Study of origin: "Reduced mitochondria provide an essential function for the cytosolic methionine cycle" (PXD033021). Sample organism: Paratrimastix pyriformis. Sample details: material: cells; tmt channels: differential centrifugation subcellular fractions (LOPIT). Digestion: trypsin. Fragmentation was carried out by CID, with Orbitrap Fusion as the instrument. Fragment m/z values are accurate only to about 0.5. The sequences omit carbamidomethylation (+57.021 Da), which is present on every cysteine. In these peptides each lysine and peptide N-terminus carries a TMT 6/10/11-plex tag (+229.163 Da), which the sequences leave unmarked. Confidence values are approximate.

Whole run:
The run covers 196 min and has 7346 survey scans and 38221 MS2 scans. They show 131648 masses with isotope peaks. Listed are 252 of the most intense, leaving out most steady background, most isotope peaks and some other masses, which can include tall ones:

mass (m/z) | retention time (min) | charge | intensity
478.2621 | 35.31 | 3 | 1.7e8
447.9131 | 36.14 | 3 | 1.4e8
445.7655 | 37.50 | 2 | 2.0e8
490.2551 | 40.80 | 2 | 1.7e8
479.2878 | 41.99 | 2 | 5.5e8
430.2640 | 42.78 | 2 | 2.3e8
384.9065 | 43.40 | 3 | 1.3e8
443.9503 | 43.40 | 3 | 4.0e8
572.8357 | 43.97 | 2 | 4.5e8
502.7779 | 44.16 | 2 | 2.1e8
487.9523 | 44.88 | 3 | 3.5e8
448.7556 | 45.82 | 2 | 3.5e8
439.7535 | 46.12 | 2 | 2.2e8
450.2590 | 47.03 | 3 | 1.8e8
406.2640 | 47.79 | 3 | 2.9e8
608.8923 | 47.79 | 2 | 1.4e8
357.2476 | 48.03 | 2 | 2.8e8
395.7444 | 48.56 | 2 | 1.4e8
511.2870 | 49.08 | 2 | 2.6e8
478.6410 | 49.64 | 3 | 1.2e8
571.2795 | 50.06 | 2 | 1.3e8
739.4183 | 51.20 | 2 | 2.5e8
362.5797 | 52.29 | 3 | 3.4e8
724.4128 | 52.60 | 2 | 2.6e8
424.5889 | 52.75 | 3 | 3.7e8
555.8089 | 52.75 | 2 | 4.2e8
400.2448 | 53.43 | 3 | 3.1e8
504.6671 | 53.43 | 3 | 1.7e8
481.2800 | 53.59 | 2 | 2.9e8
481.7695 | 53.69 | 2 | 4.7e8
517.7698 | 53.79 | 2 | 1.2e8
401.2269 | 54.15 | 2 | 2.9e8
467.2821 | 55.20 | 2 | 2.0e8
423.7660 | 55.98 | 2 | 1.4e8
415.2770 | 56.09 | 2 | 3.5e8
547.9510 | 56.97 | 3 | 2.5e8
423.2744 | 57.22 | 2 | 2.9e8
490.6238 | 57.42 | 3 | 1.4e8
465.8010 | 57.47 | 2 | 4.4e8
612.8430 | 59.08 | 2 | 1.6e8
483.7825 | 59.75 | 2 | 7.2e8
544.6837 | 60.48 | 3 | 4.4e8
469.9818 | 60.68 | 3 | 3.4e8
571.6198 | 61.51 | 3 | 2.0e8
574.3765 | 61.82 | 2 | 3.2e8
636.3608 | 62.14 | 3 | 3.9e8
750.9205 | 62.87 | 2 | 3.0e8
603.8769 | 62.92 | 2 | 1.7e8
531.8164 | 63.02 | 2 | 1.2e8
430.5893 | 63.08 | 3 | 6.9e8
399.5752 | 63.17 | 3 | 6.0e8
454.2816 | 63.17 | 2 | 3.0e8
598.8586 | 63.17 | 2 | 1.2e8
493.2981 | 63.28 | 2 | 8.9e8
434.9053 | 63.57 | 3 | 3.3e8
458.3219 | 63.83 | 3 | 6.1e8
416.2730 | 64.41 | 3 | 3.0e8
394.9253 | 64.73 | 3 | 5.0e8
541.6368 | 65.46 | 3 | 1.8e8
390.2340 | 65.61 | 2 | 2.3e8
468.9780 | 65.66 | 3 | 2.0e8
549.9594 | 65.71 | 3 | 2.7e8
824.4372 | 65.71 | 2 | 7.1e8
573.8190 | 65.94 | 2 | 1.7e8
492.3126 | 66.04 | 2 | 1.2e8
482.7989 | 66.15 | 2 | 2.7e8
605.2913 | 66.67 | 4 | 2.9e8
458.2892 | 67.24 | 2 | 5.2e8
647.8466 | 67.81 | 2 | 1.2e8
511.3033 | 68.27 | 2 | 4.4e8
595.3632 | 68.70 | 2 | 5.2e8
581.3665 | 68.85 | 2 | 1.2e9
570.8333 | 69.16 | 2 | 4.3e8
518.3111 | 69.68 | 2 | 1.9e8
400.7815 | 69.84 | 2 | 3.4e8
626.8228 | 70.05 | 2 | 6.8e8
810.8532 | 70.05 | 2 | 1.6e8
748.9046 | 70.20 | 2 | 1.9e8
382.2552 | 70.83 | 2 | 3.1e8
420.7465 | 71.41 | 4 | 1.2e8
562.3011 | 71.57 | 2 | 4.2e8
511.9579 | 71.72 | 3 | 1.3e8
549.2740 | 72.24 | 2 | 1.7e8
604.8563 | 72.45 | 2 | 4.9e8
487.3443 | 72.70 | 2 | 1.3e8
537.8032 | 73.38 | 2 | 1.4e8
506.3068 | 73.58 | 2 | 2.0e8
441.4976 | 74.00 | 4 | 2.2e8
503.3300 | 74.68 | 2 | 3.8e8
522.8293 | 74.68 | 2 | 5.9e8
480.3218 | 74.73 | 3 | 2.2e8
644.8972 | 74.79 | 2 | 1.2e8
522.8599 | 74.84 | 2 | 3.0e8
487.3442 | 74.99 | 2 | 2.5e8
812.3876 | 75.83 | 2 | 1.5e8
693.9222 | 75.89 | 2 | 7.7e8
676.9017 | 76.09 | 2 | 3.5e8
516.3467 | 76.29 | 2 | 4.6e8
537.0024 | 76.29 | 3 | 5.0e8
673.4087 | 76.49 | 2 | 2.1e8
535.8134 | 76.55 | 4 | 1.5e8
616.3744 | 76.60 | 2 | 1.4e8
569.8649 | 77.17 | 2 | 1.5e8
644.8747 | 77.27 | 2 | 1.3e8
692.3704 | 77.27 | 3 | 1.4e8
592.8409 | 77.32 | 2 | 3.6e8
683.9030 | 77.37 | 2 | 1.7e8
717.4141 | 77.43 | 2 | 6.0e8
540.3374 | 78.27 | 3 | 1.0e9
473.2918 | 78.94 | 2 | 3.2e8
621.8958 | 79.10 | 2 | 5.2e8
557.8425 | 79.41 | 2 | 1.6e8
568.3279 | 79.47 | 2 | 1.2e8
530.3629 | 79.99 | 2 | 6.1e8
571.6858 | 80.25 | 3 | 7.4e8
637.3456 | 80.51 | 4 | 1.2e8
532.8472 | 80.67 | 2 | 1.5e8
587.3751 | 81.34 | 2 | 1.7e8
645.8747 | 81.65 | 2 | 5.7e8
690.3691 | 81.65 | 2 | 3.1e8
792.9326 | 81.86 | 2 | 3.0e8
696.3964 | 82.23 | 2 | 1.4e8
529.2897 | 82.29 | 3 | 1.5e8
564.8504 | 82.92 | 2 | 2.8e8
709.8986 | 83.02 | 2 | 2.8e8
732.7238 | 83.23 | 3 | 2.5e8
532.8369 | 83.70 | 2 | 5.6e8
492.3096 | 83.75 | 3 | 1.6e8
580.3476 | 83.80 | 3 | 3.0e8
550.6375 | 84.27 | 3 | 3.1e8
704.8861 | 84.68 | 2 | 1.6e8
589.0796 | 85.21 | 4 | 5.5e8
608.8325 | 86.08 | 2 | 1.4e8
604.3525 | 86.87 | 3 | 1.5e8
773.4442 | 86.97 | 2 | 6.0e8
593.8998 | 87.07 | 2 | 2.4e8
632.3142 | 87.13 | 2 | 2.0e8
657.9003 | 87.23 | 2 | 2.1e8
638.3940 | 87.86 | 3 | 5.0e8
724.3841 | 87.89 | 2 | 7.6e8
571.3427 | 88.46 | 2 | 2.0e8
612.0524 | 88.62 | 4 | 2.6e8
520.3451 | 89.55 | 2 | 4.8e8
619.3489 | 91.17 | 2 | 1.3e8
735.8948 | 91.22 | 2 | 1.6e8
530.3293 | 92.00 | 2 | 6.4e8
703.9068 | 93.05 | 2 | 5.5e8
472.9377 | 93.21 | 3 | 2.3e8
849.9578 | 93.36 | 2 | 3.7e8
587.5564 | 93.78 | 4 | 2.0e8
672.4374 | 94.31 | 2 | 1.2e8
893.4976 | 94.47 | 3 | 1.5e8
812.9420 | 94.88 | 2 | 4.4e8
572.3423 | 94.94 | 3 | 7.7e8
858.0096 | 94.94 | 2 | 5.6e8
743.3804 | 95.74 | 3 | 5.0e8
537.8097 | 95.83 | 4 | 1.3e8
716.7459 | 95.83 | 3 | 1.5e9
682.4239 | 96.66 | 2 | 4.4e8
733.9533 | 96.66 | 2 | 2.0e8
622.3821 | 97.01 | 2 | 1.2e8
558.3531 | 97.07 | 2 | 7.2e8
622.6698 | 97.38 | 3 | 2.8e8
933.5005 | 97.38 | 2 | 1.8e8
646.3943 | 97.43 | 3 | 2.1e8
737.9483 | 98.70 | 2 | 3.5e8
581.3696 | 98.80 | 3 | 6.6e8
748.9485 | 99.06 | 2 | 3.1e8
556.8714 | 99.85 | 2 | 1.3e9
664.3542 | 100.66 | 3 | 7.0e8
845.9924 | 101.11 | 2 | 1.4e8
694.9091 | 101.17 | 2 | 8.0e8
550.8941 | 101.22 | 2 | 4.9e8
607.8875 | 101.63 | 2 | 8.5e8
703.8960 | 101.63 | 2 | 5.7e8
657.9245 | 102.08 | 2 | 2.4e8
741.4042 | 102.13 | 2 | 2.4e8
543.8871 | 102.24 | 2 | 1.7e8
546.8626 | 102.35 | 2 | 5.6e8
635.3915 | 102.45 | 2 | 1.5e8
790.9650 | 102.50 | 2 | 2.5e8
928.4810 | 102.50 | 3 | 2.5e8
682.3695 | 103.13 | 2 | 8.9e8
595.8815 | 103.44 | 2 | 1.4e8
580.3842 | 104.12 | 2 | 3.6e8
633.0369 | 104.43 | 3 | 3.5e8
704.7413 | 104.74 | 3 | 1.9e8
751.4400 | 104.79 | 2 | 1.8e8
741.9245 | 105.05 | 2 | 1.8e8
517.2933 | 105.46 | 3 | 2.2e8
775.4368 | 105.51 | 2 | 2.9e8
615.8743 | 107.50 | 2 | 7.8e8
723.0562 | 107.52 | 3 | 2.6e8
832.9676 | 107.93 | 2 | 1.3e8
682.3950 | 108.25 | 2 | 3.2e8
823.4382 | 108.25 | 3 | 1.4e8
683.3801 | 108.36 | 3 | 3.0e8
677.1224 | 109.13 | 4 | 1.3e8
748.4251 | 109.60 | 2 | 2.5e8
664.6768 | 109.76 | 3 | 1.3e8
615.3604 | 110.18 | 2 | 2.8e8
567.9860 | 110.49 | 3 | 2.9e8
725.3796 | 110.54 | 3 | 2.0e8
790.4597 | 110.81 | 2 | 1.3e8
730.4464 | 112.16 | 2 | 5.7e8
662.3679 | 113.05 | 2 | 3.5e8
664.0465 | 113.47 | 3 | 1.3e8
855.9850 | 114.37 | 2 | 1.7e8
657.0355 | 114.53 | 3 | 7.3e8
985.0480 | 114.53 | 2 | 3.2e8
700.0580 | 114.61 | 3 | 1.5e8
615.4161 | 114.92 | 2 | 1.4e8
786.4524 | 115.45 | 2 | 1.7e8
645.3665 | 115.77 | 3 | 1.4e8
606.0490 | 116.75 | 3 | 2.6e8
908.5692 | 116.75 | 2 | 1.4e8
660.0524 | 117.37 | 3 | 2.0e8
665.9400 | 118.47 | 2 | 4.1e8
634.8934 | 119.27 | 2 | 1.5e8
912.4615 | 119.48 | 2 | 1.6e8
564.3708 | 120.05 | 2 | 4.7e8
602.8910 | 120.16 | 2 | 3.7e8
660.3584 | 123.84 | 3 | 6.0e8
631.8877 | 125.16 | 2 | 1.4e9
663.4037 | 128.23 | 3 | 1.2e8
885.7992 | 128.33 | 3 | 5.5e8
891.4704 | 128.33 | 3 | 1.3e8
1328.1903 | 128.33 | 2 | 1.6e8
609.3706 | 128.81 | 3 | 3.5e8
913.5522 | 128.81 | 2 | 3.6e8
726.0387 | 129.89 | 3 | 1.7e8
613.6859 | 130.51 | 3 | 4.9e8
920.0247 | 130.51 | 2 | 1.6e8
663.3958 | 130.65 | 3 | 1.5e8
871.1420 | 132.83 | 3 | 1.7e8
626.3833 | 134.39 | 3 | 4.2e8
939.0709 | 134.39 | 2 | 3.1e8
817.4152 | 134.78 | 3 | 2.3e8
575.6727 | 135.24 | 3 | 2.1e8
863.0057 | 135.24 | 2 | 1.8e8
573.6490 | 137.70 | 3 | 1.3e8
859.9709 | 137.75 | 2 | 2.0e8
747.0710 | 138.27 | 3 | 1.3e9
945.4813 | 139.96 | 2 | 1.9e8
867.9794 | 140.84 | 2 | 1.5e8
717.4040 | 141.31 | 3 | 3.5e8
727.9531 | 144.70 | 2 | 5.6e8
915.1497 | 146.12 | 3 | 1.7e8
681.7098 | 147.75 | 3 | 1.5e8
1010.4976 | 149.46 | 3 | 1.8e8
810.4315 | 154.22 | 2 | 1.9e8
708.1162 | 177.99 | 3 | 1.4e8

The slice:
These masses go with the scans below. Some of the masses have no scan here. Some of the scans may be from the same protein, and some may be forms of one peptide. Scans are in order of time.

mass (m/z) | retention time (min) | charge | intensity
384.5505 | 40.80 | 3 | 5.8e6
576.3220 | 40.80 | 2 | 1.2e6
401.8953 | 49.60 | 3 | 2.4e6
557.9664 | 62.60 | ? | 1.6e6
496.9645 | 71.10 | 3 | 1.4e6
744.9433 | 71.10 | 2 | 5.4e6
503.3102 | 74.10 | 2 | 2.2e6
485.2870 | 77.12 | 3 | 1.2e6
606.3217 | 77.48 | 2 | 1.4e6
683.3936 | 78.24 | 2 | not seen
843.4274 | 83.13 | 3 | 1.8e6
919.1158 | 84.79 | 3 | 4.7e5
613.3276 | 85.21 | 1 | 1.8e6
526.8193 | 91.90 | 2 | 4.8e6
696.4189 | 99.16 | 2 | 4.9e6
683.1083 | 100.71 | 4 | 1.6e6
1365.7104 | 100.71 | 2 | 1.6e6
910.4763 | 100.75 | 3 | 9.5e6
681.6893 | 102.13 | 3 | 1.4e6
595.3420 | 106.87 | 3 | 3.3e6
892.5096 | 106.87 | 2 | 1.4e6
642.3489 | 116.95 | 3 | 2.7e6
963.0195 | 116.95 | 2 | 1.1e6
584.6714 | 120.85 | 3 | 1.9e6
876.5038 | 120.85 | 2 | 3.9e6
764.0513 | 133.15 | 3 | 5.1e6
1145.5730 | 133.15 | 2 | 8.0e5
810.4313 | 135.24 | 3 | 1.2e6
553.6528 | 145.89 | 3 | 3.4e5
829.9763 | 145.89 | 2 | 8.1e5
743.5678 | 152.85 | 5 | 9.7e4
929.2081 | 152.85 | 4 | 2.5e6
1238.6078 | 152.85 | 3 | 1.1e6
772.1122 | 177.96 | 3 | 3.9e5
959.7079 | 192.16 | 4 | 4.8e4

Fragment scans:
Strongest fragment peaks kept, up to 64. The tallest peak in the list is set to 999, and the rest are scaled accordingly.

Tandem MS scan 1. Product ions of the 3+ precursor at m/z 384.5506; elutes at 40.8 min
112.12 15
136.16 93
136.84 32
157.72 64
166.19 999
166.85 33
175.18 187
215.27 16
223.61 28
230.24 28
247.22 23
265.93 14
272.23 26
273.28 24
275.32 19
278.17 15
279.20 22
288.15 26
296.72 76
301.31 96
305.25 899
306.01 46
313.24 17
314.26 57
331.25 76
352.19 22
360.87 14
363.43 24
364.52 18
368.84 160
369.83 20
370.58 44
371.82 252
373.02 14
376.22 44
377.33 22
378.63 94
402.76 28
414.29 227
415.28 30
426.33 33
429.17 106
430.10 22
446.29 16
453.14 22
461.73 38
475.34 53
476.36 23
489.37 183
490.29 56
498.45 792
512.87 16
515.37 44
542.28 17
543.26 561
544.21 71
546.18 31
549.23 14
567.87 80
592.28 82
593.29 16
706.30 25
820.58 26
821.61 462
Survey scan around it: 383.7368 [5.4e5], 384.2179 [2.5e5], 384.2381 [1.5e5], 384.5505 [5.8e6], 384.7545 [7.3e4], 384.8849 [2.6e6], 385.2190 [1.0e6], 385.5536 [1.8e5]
Peak annotations: 166.19: y2^2, 305.25: y4^2, 543.26: b3, 821.61: b5, 414.29: b2, 175.18: y1, 489.37: b6^2, 429.17: y3-NH3, 301.31: b1, 378.63: parent-H2O^3, 136.16: immonium Y, 592.28: y4-NH3, 331.25: y2, 544.21: b3 isotope, 314.26: y2-NH3, 515.37: a3, 426.33: y6^2, 415.28: b2 isotope, 706.30: b4, 430.10: y3-NH3 isotope, 593.29: y4-NH3 isotope
Ranked matches:
* ALEYDRR (99%)
Protein: Epithelial splicing regulatory protein 2 (PAPYR_3049, A0ABQ8UNQ8)

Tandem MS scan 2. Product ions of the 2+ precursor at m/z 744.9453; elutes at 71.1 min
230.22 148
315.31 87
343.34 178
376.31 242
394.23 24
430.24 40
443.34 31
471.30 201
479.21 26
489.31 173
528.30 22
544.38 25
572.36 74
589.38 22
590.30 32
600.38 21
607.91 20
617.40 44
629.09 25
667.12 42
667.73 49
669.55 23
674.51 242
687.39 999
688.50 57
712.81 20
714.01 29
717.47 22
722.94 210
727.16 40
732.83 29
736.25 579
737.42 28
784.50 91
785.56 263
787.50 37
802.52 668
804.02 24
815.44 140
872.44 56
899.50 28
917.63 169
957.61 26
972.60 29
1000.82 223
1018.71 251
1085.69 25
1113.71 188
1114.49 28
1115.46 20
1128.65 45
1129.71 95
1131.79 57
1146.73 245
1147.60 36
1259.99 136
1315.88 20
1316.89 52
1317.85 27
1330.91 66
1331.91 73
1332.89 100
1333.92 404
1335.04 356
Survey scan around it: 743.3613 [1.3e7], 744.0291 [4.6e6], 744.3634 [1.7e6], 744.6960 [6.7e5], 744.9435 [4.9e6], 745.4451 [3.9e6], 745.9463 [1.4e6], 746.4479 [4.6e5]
Peak annotations: 687.39: b4, 802.52: y5, 736.25: parent-H2O^2, 785.56: y5-NH3, 1018.71: y7, 1146.73: y8, 674.51: y4, 376.31: y1, 471.30: b2, 1113.71: b8, 343.34: b1, 489.31: y2, 917.63: y6, 815.44: b5, 1129.71: y8-NH3, 784.50: y5-H2O, 315.31: a1, 572.36: b3, 688.50: b4 isotope, 872.44: b6, 1128.65: y8-H2O, 617.40: y3, 787.50: a5, 1147.60: y8 isotope, 443.34: a2, 972.60: a7, 899.50: y6-H2O, 544.38: a3, 1085.69: a8, 669.55: b4-H2O, 600.38: y3-NH3
Ranked matches:
* LQTDQGQLK (99%)
Protein: Exosome complex uclease (PAPYR_3478, A0ABQ8UMN3)

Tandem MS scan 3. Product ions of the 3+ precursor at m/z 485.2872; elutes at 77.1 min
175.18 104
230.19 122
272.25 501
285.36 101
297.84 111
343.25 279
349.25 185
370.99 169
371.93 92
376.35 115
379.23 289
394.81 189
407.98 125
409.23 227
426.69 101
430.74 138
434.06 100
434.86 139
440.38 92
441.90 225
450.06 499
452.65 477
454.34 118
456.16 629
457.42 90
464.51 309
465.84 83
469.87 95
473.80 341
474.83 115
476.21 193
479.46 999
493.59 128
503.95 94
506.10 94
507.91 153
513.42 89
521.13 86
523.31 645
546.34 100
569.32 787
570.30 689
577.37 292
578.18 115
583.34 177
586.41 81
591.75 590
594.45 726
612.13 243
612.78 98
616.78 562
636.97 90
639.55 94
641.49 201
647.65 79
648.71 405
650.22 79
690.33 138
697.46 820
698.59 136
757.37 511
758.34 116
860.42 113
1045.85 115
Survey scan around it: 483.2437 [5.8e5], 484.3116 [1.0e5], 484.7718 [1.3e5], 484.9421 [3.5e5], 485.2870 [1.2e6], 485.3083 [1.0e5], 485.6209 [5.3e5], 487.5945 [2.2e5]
Peak annotations: 479.46: parent-H2O^3, 697.46: b4, 569.32: b3, 594.45: y5, 523.31: y4, 591.75: b8^2, 757.37: y6, 272.25: y2, 379.23: y6^2, 343.25: b1, 409.23: y3, 430.74: b5^2, 698.59: b4 isotope, 758.34: y6 isotope, 297.84: y5^2, 175.18: y1, 457.42: b6-H2O^2
Ranked matches:
* LLLQYANHPR (99%)
Protein: cAMP-dependent protein kinase type 1 (PAPYR_2905, A0ABQ8UQW3)

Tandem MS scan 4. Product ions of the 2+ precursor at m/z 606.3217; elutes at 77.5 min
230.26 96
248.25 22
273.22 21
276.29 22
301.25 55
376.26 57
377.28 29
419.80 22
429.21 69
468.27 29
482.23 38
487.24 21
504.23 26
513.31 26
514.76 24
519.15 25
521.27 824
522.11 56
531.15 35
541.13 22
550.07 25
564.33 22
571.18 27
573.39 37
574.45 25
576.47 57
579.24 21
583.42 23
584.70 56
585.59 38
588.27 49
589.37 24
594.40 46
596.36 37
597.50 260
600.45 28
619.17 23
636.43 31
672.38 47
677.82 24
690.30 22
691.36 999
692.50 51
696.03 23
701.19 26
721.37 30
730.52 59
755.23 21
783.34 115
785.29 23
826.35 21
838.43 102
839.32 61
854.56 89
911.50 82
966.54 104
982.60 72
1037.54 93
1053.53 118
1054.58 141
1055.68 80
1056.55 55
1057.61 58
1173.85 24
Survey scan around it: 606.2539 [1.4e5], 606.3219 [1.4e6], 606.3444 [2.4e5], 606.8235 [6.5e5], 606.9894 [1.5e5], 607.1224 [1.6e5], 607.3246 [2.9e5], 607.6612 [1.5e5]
Peak annotations: 691.36: b4, 521.27: y4, 597.50: parent-H2O^2, 783.34: y6, 966.54: b6, 838.43: b5, 1037.54: b7, 911.50: y7, 429.21: b2, 839.32: b5 isotope, 576.47: b3, 522.11: y4 isotope, 301.25: b1, 692.50: b4 isotope, 636.43: y5, 504.23: y4-NH3, 273.22: a1
Ranked matches:
* AQFDFQAR (99%)
Protein: Dual adapter for phosphotyrosine and 3-phosphotyrosine and 3-phosphoinositide (PAPYR_9244, A0ABQ8UCJ1)

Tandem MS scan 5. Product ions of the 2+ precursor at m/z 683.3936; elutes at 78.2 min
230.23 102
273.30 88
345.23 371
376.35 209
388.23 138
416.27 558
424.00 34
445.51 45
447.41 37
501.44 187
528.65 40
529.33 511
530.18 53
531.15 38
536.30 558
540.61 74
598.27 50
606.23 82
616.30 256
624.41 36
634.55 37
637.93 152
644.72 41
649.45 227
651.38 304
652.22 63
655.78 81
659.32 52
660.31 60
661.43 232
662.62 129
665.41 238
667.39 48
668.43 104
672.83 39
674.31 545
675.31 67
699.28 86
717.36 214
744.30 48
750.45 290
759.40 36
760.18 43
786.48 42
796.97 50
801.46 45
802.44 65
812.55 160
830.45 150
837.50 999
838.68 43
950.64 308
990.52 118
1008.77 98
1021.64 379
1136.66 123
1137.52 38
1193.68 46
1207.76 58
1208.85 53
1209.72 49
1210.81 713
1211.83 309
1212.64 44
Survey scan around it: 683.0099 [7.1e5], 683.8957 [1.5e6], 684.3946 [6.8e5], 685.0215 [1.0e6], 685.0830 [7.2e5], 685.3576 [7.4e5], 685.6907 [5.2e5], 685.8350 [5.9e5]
Peak annotations: no assignments
Ranked matches: unassigned

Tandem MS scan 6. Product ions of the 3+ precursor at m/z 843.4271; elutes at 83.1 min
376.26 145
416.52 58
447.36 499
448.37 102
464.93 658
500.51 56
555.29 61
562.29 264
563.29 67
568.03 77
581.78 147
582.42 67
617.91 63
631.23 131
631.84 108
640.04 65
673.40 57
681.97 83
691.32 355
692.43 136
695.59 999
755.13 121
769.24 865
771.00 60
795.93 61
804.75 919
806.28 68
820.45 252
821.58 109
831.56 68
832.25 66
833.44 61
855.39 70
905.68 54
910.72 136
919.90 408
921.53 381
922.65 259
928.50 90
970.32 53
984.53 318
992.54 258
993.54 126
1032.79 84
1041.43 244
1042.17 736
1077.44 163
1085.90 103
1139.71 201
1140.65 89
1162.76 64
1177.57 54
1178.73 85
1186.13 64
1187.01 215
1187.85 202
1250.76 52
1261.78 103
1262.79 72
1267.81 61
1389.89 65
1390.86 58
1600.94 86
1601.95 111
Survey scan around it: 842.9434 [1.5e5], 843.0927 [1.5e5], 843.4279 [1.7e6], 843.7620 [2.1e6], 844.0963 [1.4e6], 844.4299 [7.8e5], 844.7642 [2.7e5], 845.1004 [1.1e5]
Peak annotations: 695.59: b11^2, 804.75: b13^2, 769.24: b12^2, 464.93: b7^2, 447.36: y2, 919.90: b15^2, 921.53: y6, 691.32: y4, 562.29: y3, 922.65: y6 isotope, 992.54: y7, 820.45: y5, 1041.43: b17^2, 1139.71: y8, 581.78: b9^2, 376.26: y1, 910.72: b15-H2O^2, 692.43: y4 isotope, 631.23: b10^2, 993.54: y7 isotope, 821.58: y5 isotope, 1085.90: y18^2, 1261.78: b10, 448.37: y2 isotope, 928.50: b7, 1140.65: y8 isotope, 1600.94: y12, 1032.79: b17-H2O^2, 1262.79: b10 isotope, 563.29: y3 isotope, 1389.89: b11, 1162.76: b9, 555.29: b3-NH3, 1267.81: y9, 1390.86: b11 isotope, 673.40: y4-H2O, 500.51: b8^2
Ranked matches:
* EGRPSGDAYVQFATEEDAK (99%)
Protein: Epithelial splicing regulatory protein 2 (PAPYR_3049, A0ABQ8UNQ8)

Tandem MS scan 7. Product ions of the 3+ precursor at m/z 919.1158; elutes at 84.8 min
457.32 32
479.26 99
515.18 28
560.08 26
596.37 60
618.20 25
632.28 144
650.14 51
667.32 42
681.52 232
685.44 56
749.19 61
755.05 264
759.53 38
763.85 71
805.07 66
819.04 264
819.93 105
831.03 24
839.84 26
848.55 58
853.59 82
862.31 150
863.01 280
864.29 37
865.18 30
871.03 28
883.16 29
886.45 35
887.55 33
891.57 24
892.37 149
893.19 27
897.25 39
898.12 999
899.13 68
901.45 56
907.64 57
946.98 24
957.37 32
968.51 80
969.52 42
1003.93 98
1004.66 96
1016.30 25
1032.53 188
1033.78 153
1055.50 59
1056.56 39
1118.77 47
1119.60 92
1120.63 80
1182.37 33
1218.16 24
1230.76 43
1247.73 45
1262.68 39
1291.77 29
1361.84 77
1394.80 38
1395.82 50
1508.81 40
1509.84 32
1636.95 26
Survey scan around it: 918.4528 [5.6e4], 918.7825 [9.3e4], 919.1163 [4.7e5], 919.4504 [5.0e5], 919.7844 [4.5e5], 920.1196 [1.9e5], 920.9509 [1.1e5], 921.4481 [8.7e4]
Peak annotations: 755.05: b12^2, 819.04: b13^2, 681.52: b11^2 or b4-NH3, 1032.53: y9, 862.31: b14^2, 632.28: y5-H2O or b10^2, 479.26: b7^2, 1003.93: b17^2, 1119.60: y10, 853.59: b14-H2O^2, 1120.63: y10 isotope, 1361.84: b11, 596.37: b9^2, 1247.73: y11, 1508.81: b12, 1262.68: b10, 1394.80: y12, 1182.37: b20^2, 1509.84: b12 isotope, 1636.95: b13
Ranked matches:
* TNRPSGDAYAVFQSPADVEQAM(ox)R (99%)
Protein: Epithelial splicing regulatory protein 2 (PAPYR_3049, A0ABQ8UNQ8)

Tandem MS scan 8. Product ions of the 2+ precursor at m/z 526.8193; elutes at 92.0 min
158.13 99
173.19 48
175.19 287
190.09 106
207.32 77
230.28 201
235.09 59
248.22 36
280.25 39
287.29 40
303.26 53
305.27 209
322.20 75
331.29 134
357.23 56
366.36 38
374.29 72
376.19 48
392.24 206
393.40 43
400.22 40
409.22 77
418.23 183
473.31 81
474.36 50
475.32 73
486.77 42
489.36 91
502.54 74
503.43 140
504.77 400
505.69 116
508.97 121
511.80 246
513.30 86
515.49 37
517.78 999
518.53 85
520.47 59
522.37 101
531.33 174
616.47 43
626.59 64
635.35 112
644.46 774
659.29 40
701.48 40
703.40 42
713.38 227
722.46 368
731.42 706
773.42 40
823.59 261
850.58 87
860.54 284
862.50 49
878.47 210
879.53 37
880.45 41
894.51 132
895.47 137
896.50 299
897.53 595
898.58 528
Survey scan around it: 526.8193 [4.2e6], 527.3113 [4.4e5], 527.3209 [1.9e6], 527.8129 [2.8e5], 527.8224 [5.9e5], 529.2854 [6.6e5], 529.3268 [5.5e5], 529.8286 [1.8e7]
Peak annotations: 517.78: parent-H2O^2, 644.46: b4, 731.42: b5, 722.46: y6, 175.19: y1, 860.54: b6-H2O, 713.38: b5-H2O, 878.47: b6, 305.27: y2-NH3, 392.24: y3-NH3, 418.23: b2, 531.33: b3, 503.43: a3, 331.29: b1, 635.35: y5, 522.37: y4, 158.13: y1-NH3, 850.58: a6, 513.30: b3-H2O, 409.22: y3, 322.20: y2, 303.26: a1, 393.40: y3-NH3 isotope, 616.47: a4, 400.22: b2-H2O, 879.53: b6 isotope
Ranked matches:
* TSILSFR (99%)
Protein: Exosome complex uclease (PAPYR_3478, A0ABQ8UMN3)

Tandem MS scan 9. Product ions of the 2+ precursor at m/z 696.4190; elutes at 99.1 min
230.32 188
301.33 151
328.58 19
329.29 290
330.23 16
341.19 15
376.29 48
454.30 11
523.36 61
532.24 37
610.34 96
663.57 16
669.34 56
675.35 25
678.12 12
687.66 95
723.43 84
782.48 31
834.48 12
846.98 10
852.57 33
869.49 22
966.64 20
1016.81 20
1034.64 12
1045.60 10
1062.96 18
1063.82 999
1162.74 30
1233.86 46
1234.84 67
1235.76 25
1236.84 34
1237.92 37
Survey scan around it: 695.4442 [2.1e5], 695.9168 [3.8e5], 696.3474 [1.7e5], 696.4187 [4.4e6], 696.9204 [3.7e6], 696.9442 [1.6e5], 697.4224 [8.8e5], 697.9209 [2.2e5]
Peak annotations: 1063.82: y7, 329.29: b1, 301.33: a1, 610.34: y3, 687.66: parent-H2O^2, 723.43: y4, 669.34: b4, 376.29: y1, 532.24: y7^2, 782.48: b5, 869.49: b6, 966.64: y6, 1016.81: b7, 834.48: y5-H2O, 1045.60: y7-H2O
Ranked matches:
* VPNELSFK (99%)
Protein: Dual adapter for phosphotyrosine and 3-phosphotyrosine and 3-phosphoinositide (PAPYR_9244, A0ABQ8UCJ1)

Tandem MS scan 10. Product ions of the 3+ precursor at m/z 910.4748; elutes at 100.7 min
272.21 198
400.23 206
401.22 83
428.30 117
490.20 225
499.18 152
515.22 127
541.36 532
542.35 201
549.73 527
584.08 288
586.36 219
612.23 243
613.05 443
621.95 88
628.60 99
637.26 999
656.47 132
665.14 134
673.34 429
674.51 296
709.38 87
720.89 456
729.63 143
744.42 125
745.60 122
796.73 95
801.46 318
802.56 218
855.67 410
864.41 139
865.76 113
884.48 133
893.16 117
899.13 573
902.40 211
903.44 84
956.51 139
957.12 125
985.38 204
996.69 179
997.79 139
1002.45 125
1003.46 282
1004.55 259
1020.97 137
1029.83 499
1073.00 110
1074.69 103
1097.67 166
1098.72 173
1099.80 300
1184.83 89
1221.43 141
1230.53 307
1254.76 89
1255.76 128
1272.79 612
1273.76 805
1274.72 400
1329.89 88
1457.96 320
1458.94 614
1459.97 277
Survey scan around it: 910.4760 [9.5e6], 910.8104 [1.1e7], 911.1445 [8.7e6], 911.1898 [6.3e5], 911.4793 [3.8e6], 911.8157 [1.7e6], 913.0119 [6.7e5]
Peak annotations: 637.26: y13^2, 1272.79: y13, 541.36: b3, 673.34: y6, 1457.96: b13, 801.46: y8, 1003.46: y10, 586.36: y5, 902.40: y9, 400.23: y3, 542.35: b3 isotope, 272.21: y2, 996.69: b8, 1097.67: b9, 729.63: b13^2, 997.79: b8 isotope, 864.41: b16^2, 884.48: y9-H2O, 515.22: y4, 744.42: y7, 428.30: b2, 1073.00: b21^2, 1074.69: y11, 796.73: b6, 1184.83: b10, 709.38: b5, 903.44: y9 isotope
Ranked matches:
* VVIPASSITSGSEPTATTGASADQPR (99%)
Protein: Epithelial splicing regulatory protein 2 (PAPYR_3049, A0ABQ8UNQ8)

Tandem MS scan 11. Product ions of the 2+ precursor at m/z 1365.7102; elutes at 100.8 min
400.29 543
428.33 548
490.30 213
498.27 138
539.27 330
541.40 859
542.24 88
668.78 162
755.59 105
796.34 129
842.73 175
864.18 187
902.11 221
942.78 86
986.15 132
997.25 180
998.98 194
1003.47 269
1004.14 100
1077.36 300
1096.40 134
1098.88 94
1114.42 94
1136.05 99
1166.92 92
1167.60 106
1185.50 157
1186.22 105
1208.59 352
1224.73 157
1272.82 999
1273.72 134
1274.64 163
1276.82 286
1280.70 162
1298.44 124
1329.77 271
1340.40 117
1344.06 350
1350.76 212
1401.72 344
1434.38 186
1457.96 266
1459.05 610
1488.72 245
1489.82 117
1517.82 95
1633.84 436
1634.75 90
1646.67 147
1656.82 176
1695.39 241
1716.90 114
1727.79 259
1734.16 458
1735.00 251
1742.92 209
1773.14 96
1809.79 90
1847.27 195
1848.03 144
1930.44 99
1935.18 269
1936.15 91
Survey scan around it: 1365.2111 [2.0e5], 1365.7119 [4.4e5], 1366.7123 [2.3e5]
Peak annotations: 1272.82: y13, 541.40: b3, 428.33: b2, 400.29: y3, 1401.72: y14, 1003.47: y10, 1457.96: b13, 1488.72: y15, 1224.73: b11-NH3, 498.27: y4-NH3, 1273.72: y13 isotope, 1489.82: y15 isotope, 1716.90: y18-NH3, 542.24: b3 isotope
Ranked matches:
* VVIPASSITSGSEPTATTGASADQPR selected as M+1 (90%)
Protein: Epithelial splicing regulatory protein 2 (PAPYR_3049, A0ABQ8UNQ8)

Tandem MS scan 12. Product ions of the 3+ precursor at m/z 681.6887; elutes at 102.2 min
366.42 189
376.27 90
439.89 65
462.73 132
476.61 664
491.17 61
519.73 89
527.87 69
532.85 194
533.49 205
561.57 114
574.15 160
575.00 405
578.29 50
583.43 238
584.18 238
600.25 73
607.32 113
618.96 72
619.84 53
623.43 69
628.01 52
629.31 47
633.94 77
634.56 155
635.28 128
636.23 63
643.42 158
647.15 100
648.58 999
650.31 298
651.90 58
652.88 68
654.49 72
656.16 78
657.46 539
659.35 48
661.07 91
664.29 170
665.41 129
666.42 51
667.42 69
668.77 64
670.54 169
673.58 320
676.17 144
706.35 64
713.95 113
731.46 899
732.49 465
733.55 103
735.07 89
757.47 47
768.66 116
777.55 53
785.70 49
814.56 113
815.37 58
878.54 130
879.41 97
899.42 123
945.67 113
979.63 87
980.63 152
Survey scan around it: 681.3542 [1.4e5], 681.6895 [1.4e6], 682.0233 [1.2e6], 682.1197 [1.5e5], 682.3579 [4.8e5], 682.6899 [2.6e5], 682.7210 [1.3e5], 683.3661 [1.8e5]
Peak annotations: 731.46: y5, 476.61: b5^2, 732.49: y5 isotope, 650.31: b3-NH3, 583.43: b7^2, 532.85: b6^2, 366.42: y5^2, 634.56: y4, 878.54: y6, 814.56: b4, 376.27: y1, 979.63: y7, 667.42: b3, 439.89: y6^2, 815.37: b4 isotope, 777.55: b11^2
Ranked matches:
* NYCFHITFPGSNK (99%)
Protein: Dual adapter for phosphotyrosine and 3-phosphotyrosine and 3-phosphoinositide (PAPYR_9244, A0ABQ8UCJ1)

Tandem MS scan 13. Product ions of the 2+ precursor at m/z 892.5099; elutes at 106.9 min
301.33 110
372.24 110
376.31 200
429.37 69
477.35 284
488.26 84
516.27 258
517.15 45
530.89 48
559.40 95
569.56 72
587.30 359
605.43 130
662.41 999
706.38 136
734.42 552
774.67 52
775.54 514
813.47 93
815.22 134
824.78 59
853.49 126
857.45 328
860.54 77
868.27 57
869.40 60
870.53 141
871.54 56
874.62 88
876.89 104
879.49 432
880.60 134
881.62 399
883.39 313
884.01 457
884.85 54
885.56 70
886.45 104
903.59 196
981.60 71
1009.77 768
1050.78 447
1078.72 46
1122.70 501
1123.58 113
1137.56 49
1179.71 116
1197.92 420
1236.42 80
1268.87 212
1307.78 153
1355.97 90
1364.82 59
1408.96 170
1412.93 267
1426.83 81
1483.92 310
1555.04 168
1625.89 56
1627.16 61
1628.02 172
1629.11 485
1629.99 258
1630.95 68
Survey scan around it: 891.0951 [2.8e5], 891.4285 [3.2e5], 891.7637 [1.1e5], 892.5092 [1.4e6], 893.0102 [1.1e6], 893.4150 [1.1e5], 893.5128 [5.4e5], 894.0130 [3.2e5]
Peak annotations: 662.41: y4, 1009.77: b8, 734.42: b6, 775.54: y5, 1122.70: b9, 1050.78: y7, 1197.92: y8, 881.62: b7, 587.30: b5, 883.39: parent-H2O^2, 1483.92: y12, 477.35: y2, 1412.93: y11, 516.27: b4, 1268.87: y9, 376.31: y1, 903.59: y6, 1408.96: b12, 1307.78: b11, 605.43: y3, 853.49: a7, 1179.71: b10, 1123.58: b9 isotope, 301.33: b1, 372.24: b2, 559.40: a5, 1355.97: y10, 488.26: a4, 569.56: b5-H2O, 981.60: a8, 885.56: y6-H2O, 429.37: b3, 517.15: b4 isotope
Ranked matches:
* AAGSAFFQIGQTK (99%)
Protein: Exosome complex uclease (PAPYR_3478, A0ABQ8UMN3)

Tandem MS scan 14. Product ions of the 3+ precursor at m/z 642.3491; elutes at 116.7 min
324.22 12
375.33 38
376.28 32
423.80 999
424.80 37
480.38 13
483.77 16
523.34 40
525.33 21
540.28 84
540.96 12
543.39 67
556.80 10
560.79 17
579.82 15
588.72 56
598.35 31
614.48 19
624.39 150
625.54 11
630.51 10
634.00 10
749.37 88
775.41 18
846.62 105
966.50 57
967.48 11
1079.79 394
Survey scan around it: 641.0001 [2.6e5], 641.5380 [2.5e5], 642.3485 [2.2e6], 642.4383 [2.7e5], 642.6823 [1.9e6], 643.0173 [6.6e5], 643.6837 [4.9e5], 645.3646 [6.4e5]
Peak annotations: 423.80: y5^2, 1079.79: b7, 846.62: y5, 749.37: y4, 540.28: b7^2, 966.50: b6, 588.72: b8^2, 523.34: y2, 375.33: y4^2, 967.48: b6 isotope
Ranked matches:
* LYSEEDLPPEFK (90%)
Protein: Cilia- and flagella-associated protein 20 (PAPYR_8917, A0ABQ8U9N9)

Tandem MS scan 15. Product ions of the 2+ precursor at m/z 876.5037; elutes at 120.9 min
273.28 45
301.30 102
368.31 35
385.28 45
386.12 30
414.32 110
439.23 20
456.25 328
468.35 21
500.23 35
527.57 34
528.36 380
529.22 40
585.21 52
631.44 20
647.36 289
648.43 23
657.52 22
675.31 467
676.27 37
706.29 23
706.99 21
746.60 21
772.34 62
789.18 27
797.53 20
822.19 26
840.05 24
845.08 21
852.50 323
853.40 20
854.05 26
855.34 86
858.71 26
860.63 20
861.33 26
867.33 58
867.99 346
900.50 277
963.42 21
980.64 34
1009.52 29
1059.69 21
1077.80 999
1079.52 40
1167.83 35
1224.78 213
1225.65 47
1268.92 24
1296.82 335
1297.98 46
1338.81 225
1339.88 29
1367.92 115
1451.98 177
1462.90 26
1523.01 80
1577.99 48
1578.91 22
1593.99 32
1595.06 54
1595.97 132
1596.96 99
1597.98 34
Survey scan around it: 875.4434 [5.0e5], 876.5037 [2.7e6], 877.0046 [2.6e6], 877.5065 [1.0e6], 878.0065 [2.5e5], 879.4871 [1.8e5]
Peak annotations: 1077.80: y10, 675.31: b4, 528.36: b3, 867.99: parent-H2O^2, 1296.82: b10, 456.25: y4, 852.50: y8, 647.36: a4, 900.50: b6, 1338.81: y12, 1224.78: y11, 1451.98: y13, 1367.92: b11, 414.32: b2, 301.30: b1, 772.34: b5, 585.21: y5, 1577.99: b13, 1225.65: y11 isotope, 1297.98: b10 isotope, 385.28: y3, 273.28: a1, 529.22: b3 isotope, 676.27: b4 isotope, 1167.83: b9, 368.31: y3-NH3, 657.52: b4-H2O, 1578.91: b13 isotope, 1059.69: y10-H2O, 439.23: y4-NH3, 853.40: y8 isotope
Ranked matches:
* ALNFPQPGLEAPLR (99%)
Protein: Uncharacterized protein (PAPYR_8101, A0ABQ8UH25)

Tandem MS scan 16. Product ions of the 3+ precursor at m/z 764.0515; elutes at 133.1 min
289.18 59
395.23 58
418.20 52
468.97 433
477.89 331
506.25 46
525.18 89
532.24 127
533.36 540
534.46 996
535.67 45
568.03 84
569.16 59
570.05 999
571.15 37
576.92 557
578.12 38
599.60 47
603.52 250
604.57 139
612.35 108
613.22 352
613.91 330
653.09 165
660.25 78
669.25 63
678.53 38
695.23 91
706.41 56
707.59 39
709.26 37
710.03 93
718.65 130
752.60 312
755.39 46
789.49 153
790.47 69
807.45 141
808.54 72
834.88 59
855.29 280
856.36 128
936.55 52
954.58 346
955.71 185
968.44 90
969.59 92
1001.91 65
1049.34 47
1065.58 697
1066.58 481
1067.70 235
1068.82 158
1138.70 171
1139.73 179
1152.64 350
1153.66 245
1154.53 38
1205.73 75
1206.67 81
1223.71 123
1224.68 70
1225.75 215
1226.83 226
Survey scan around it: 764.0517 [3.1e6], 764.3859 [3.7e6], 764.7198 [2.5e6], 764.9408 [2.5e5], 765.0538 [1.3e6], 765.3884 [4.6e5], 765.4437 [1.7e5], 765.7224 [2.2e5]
Peak annotations: 570.05: b8^2, 534.46: b7^2, 1065.58: y8, 576.92: y9^2, 533.36: y8^2, 1066.58: y8 isotope, 613.22: b9^2, 1152.64: y9, 954.58: b6, 477.89: b6^2, 855.29: y6, 603.52: y10-H2O^2, 1153.66: y9 isotope, 1225.75: b9, 955.71: b6 isotope, 1138.70: b8, 653.09: b10-H2O^2, 789.49: b5-H2O or b12-H2O^2, 807.45: b5, 718.65: b11^2, 856.36: y6 isotope, 532.24: y4, 1223.71: y10, 612.35: y10^2, 968.44: y7, 568.03: y9-H2O^2, 808.54: b5 isotope, 1224.68: y10 isotope, 289.18: y2, 706.41: b4, 936.55: b6-H2O, 418.20: y3, 506.25: b2
Ranked matches:
* YIAETFLASPICYNENR (99%)
Protein: Purine nucleoside phosphorylase DeoD-type (PAPYR_8343, A0ABQ8UCD8)

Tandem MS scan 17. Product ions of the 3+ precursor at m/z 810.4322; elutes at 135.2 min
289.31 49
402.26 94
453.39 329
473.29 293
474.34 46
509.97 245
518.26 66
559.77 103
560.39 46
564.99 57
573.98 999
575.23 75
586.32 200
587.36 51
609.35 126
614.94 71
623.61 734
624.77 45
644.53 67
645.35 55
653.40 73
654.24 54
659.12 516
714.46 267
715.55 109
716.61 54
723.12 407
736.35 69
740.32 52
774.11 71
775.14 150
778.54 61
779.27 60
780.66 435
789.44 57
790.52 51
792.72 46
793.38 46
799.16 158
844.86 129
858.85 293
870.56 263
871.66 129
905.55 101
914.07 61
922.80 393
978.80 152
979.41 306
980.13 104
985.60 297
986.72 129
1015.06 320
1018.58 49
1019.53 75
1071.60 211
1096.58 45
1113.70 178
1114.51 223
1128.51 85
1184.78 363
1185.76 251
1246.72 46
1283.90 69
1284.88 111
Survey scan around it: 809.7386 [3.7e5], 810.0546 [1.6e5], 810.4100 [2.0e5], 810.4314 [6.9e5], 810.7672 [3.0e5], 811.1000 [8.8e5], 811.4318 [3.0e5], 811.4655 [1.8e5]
Peak annotations: 573.98: b7^2, 623.61: b8^2, 659.12: b9^2, 780.66: b11^2, 723.12: b10^2, 922.80: b14^2, 1184.78: y11, 453.39: b5^2, 979.41: b15^2, 985.60: y9, 473.29: y4, 858.85: b13^2, 714.46: y6, 870.56: y8, 1185.76: y11 isotope, 509.97: b6^2, 586.32: y5, 1113.70: y10, 871.66: y8 isotope, 986.72: y9 isotope, 715.55: y6 isotope, 905.55: b5, 402.26: y3, 1128.51: b7-H2O or b18^2, 653.40: b3, 587.36: y5 isotope, 289.31: y2, 1018.58: b6, 474.34: y4 isotope, 1096.58: y10-NH3
Ranked matches:
* EFFHDLQVAQN(deam)GVQIALNR (98%)
Protein: Epithelial splicing regulatory protein 2 (PAPYR_3049, A0ABQ8UNQ8)

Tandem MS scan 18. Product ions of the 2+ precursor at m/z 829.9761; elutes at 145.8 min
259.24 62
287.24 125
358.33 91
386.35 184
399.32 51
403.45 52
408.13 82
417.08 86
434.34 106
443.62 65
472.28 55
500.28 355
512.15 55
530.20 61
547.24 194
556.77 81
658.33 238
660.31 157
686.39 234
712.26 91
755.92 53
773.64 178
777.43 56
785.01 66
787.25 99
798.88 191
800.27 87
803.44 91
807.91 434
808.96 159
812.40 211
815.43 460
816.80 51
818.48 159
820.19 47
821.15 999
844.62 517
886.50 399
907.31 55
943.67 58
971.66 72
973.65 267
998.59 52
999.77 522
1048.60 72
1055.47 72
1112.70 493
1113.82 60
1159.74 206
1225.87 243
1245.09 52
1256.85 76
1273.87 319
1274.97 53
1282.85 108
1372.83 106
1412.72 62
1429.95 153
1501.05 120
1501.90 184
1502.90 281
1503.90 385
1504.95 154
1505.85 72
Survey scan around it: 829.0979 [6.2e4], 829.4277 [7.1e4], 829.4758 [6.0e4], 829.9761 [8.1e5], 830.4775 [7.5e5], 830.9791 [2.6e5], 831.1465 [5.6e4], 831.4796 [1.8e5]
Peak annotations: 821.15: parent-H2O^2, 999.77: b7, 844.62: y8, 1112.70: b8, 815.43: b5, 886.50: b6, 500.28: b3, 1273.87: y11, 973.65: y9, 1225.87: b9, 658.33: a4, 686.39: b4, 1159.74: y10, 547.24: y5, 386.35: b2, 773.64: y7, 660.31: y6, 287.24: b1, 1282.85: b10, 434.34: y4, 1372.83: y12, 358.33: a2, 1256.85: y11-NH3, 971.66: a7, 1113.82: b8 isotope, 472.28: a3, 1274.97: y11 isotope
Ranked matches:
* GVNWEALLLGTTR (99%)
Protein: cAMP-dependent protein kinase type 1 (PAPYR_2905, A0ABQ8UQW3)

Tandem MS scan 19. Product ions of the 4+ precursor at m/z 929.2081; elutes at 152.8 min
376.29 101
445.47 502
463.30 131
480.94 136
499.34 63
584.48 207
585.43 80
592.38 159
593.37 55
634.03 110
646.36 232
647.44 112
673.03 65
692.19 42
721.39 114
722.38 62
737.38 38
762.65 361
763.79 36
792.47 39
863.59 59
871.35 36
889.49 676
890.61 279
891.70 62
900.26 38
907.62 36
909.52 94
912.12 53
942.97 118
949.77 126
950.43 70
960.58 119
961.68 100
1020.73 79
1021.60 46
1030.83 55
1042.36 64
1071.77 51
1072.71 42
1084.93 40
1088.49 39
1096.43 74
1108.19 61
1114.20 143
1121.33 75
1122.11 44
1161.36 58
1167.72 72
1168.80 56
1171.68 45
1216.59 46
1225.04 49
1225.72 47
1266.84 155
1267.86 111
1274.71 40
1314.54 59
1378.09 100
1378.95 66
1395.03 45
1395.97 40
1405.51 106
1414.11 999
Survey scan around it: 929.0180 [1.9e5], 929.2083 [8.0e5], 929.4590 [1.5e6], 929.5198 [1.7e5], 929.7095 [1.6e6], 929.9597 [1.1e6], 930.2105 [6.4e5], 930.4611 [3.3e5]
Peak annotations: 889.49: y6, 445.47: y6^2, 762.65: b11^2, 890.61: y6 isotope, 646.36: b4, 584.48: b8^2, 592.38: y3, 1266.84: b9, 480.94: y7^2, 463.30: y2, 949.77: b14^2, 960.58: y7, 721.39: y4, 647.44: b4 isotope, 1267.86: b9 isotope, 634.03: b9^2, 376.29: y1, 1378.09: b21^2, 1020.73: b7, 1167.72: b8, 673.03: y10^2, 499.34: b3, 722.38: y4 isotope, 1168.80: b8 isotope, 593.37: y3 isotope, 1216.59: y9, 1021.60: b7 isotope, 792.47: y5, 1088.49: y8, 737.38: y11^2
Ranked matches:
* VGLFPYNFVQEMNEDEVEQQQAPAEESK (99%)
Protein: Dual adapter for phosphotyrosine and 3-phosphotyrosine and 3-phosphoinositide (PAPYR_9244, A0ABQ8UCJ1)

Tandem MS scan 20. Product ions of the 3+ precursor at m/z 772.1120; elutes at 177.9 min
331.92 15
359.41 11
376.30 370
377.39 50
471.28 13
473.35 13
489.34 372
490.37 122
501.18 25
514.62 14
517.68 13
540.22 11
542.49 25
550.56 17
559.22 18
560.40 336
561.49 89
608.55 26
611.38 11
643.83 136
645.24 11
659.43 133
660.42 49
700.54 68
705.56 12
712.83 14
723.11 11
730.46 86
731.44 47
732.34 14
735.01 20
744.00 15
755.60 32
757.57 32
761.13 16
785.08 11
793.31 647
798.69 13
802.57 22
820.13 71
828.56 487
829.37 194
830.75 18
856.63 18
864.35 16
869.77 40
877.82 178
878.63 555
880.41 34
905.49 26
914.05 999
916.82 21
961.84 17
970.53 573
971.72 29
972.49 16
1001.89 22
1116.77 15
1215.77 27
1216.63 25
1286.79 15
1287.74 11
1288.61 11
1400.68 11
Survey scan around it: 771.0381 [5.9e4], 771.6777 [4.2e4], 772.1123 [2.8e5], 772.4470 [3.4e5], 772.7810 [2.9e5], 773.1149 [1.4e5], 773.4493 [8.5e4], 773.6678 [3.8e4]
Peak annotations: 793.31: b13^2, 970.53: b17^2, 828.56: b14^2, 489.34: y2, 376.30: y1, 560.40: y3, 877.82: b15^2, 643.83: b10^2, 659.43: y4, 490.37: y2 isotope, 561.49: y3 isotope, 730.46: y5, 700.54: b11^2, 377.39: y1 isotope, 660.42: y4 isotope, 731.44: y5 isotope, 1215.77: b9, 608.55: b9^2, 1216.63: b9 isotope
Ranked matches:
* DAVNQMLDVALNAAVAIK (99%)
Protein: Purine nucleoside phosphorylase DeoD-type (PAPYR_8343, A0ABQ8UCD8)

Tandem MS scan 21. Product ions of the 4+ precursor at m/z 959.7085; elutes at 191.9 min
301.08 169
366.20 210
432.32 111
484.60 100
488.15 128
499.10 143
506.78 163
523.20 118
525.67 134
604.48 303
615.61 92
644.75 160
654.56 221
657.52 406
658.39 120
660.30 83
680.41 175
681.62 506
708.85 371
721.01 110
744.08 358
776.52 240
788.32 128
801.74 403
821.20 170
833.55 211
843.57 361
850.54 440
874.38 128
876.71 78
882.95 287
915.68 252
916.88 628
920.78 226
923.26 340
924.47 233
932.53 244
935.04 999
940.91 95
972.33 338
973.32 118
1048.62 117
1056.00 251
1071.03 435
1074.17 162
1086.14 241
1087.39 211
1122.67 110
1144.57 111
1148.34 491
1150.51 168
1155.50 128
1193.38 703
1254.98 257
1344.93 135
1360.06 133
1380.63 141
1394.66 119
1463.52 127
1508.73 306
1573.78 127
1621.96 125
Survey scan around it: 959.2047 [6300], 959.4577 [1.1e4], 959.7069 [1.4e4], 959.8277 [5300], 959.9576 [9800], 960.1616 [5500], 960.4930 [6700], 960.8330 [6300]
Peak annotations: no assignments
Ranked matches: none found

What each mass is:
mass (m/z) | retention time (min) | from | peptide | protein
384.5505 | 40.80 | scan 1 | ALEYDRR | Epithelial splicing regulatory protein 2 (A0ABQ8UNQ8)
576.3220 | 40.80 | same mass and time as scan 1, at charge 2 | ALEYDRR | Epithelial splicing regulatory protein 2 (A0ABQ8UNQ8)
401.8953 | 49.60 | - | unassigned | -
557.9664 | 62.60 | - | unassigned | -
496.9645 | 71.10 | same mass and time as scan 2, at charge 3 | LQTDQGQLK | Exosome complex uclease (A0ABQ8UMN3)
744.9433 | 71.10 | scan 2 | LQTDQGQLK | Exosome complex uclease (A0ABQ8UMN3)
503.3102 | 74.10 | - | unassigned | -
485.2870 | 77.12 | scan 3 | LLLQYANHPR | cAMP-dependent protein kinase type 1 (A0ABQ8UQW3)
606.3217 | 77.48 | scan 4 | AQFDFQAR | Dual adapter for phosphotyrosine and 3-phosphotyrosine and 3-phosphoinositide (A0ABQ8UCJ1)
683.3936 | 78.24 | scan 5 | unassigned | -
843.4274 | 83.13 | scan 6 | EGRPSGDAYVQFATEEDAK | Epithelial splicing regulatory protein 2 (A0ABQ8UNQ8)
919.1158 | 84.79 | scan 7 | TNRPSGDAYAVFQSPADVEQAM(ox)R | Epithelial splicing regulatory protein 2 (A0ABQ8UNQ8)
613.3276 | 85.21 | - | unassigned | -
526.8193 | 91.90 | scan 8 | TSILSFR | Exosome complex uclease (A0ABQ8UMN3)
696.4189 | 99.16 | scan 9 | VPNELSFK | Dual adapter for phosphotyrosine and 3-phosphotyrosine and 3-phosphoinositide (A0ABQ8UCJ1)
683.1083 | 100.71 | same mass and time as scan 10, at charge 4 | VVIPASSITSGSEPTATTGASADQPR | Epithelial splicing regulatory protein 2 (A0ABQ8UNQ8)
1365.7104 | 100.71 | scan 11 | VVIPASSITSGSEPTATTGASADQPR selected as M+1 | Epithelial splicing regulatory protein 2 (A0ABQ8UNQ8)
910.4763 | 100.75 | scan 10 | VVIPASSITSGSEPTATTGASADQPR | Epithelial splicing regulatory protein 2 (A0ABQ8UNQ8)
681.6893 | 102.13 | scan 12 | NYCFHITFPGSNK | Dual adapter for phosphotyrosine and 3-phosphotyrosine and 3-phosphoinositide (A0ABQ8UCJ1)
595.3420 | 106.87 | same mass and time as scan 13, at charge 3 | AAGSAFFQIGQTK | Exosome complex uclease (A0ABQ8UMN3)
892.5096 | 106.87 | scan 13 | AAGSAFFQIGQTK | Exosome complex uclease (A0ABQ8UMN3)
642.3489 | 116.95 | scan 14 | LYSEEDLPPEFK | Cilia- and flagella-associated protein 20 (A0ABQ8U9N9)
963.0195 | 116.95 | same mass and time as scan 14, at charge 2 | LYSEEDLPPEFK | Cilia- and flagella-associated protein 20 (A0ABQ8U9N9)
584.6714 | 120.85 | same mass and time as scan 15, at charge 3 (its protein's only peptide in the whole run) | ALNFPQPGLEAPLR | Uncharacterized protein (A0ABQ8UH25) (rests on one peptide)
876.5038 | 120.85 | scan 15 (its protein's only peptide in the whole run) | ALNFPQPGLEAPLR | Uncharacterized protein (A0ABQ8UH25) (rests on one peptide)
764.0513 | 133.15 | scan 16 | YIAETFLASPICYNENR | Purine nucleoside phosphorylase DeoD-type (A0ABQ8UCD8)
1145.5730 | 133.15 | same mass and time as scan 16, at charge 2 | YIAETFLASPICYNENR | Purine nucleoside phosphorylase DeoD-type (A0ABQ8UCD8)
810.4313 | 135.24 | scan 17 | EFFHDLQVAQN(deam)GVQIALNR | Epithelial splicing regulatory protein 2 (A0ABQ8UNQ8)
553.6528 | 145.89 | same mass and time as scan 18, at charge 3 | GVNWEALLLGTTR | cAMP-dependent protein kinase type 1 (A0ABQ8UQW3)
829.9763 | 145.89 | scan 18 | GVNWEALLLGTTR | cAMP-dependent protein kinase type 1 (A0ABQ8UQW3)
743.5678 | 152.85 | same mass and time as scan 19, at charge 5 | VGLFPYNFVQEMNEDEVEQQQAPAEESK | Dual adapter for phosphotyrosine and 3-phosphotyrosine and 3-phosphoinositide (A0ABQ8UCJ1)
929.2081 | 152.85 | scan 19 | VGLFPYNFVQEMNEDEVEQQQAPAEESK | Dual adapter for phosphotyrosine and 3-phosphotyrosine and 3-phosphoinositide (A0ABQ8UCJ1)
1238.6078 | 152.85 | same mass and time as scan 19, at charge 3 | VGLFPYNFVQEMNEDEVEQQQAPAEESK | Dual adapter for phosphotyrosine and 3-phosphotyrosine and 3-phosphoinositide (A0ABQ8UCJ1)
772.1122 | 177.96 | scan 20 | DAVNQMLDVALNAAVAIK | Purine nucleoside phosphorylase DeoD-type (A0ABQ8UCD8)
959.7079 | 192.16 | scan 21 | unassigned | -

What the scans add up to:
- Scans 1, 6, 7, 10, 11 and 17: 5 peptides of Epithelial splicing regulatory protein 2 (PAPYR_3049, A0ABQ8UNQ8). These scans cover residues 245-270, 293-330, 332-338 and 515-537 of its 754 residues.
- Scans 2, 8 and 13: 3 peptides of Exosome complex uclease (PAPYR_3478, A0ABQ8UMN3). These scans cover residues 10-16, 36-48 and 61-69 of its 385 residues.
- Scans 3 and 18: 2 peptides of cAMP-dependent protein kinase type 1 (PAPYR_2905, A0ABQ8UQW3). These scans cover residues 158-167 and 364-376 of its 426 residues.
- Scans 4, 9, 12 and 19: 4 peptides of Dual adapter for phosphotyrosine and 3-phosphotyrosine and 3-phosphoinositide (PAPYR_9244, A0ABQ8UCJ1). These scans cover residues 148-163, 187-214 and 280-292 of its 319 residues.
- Scans 16 and 20: 2 peptides of Purine nucleoside phosphorylase DeoD-type (PAPYR_8343, A0ABQ8UCD8). These scans cover residues 41-57 and 233-250 of its 251 residues.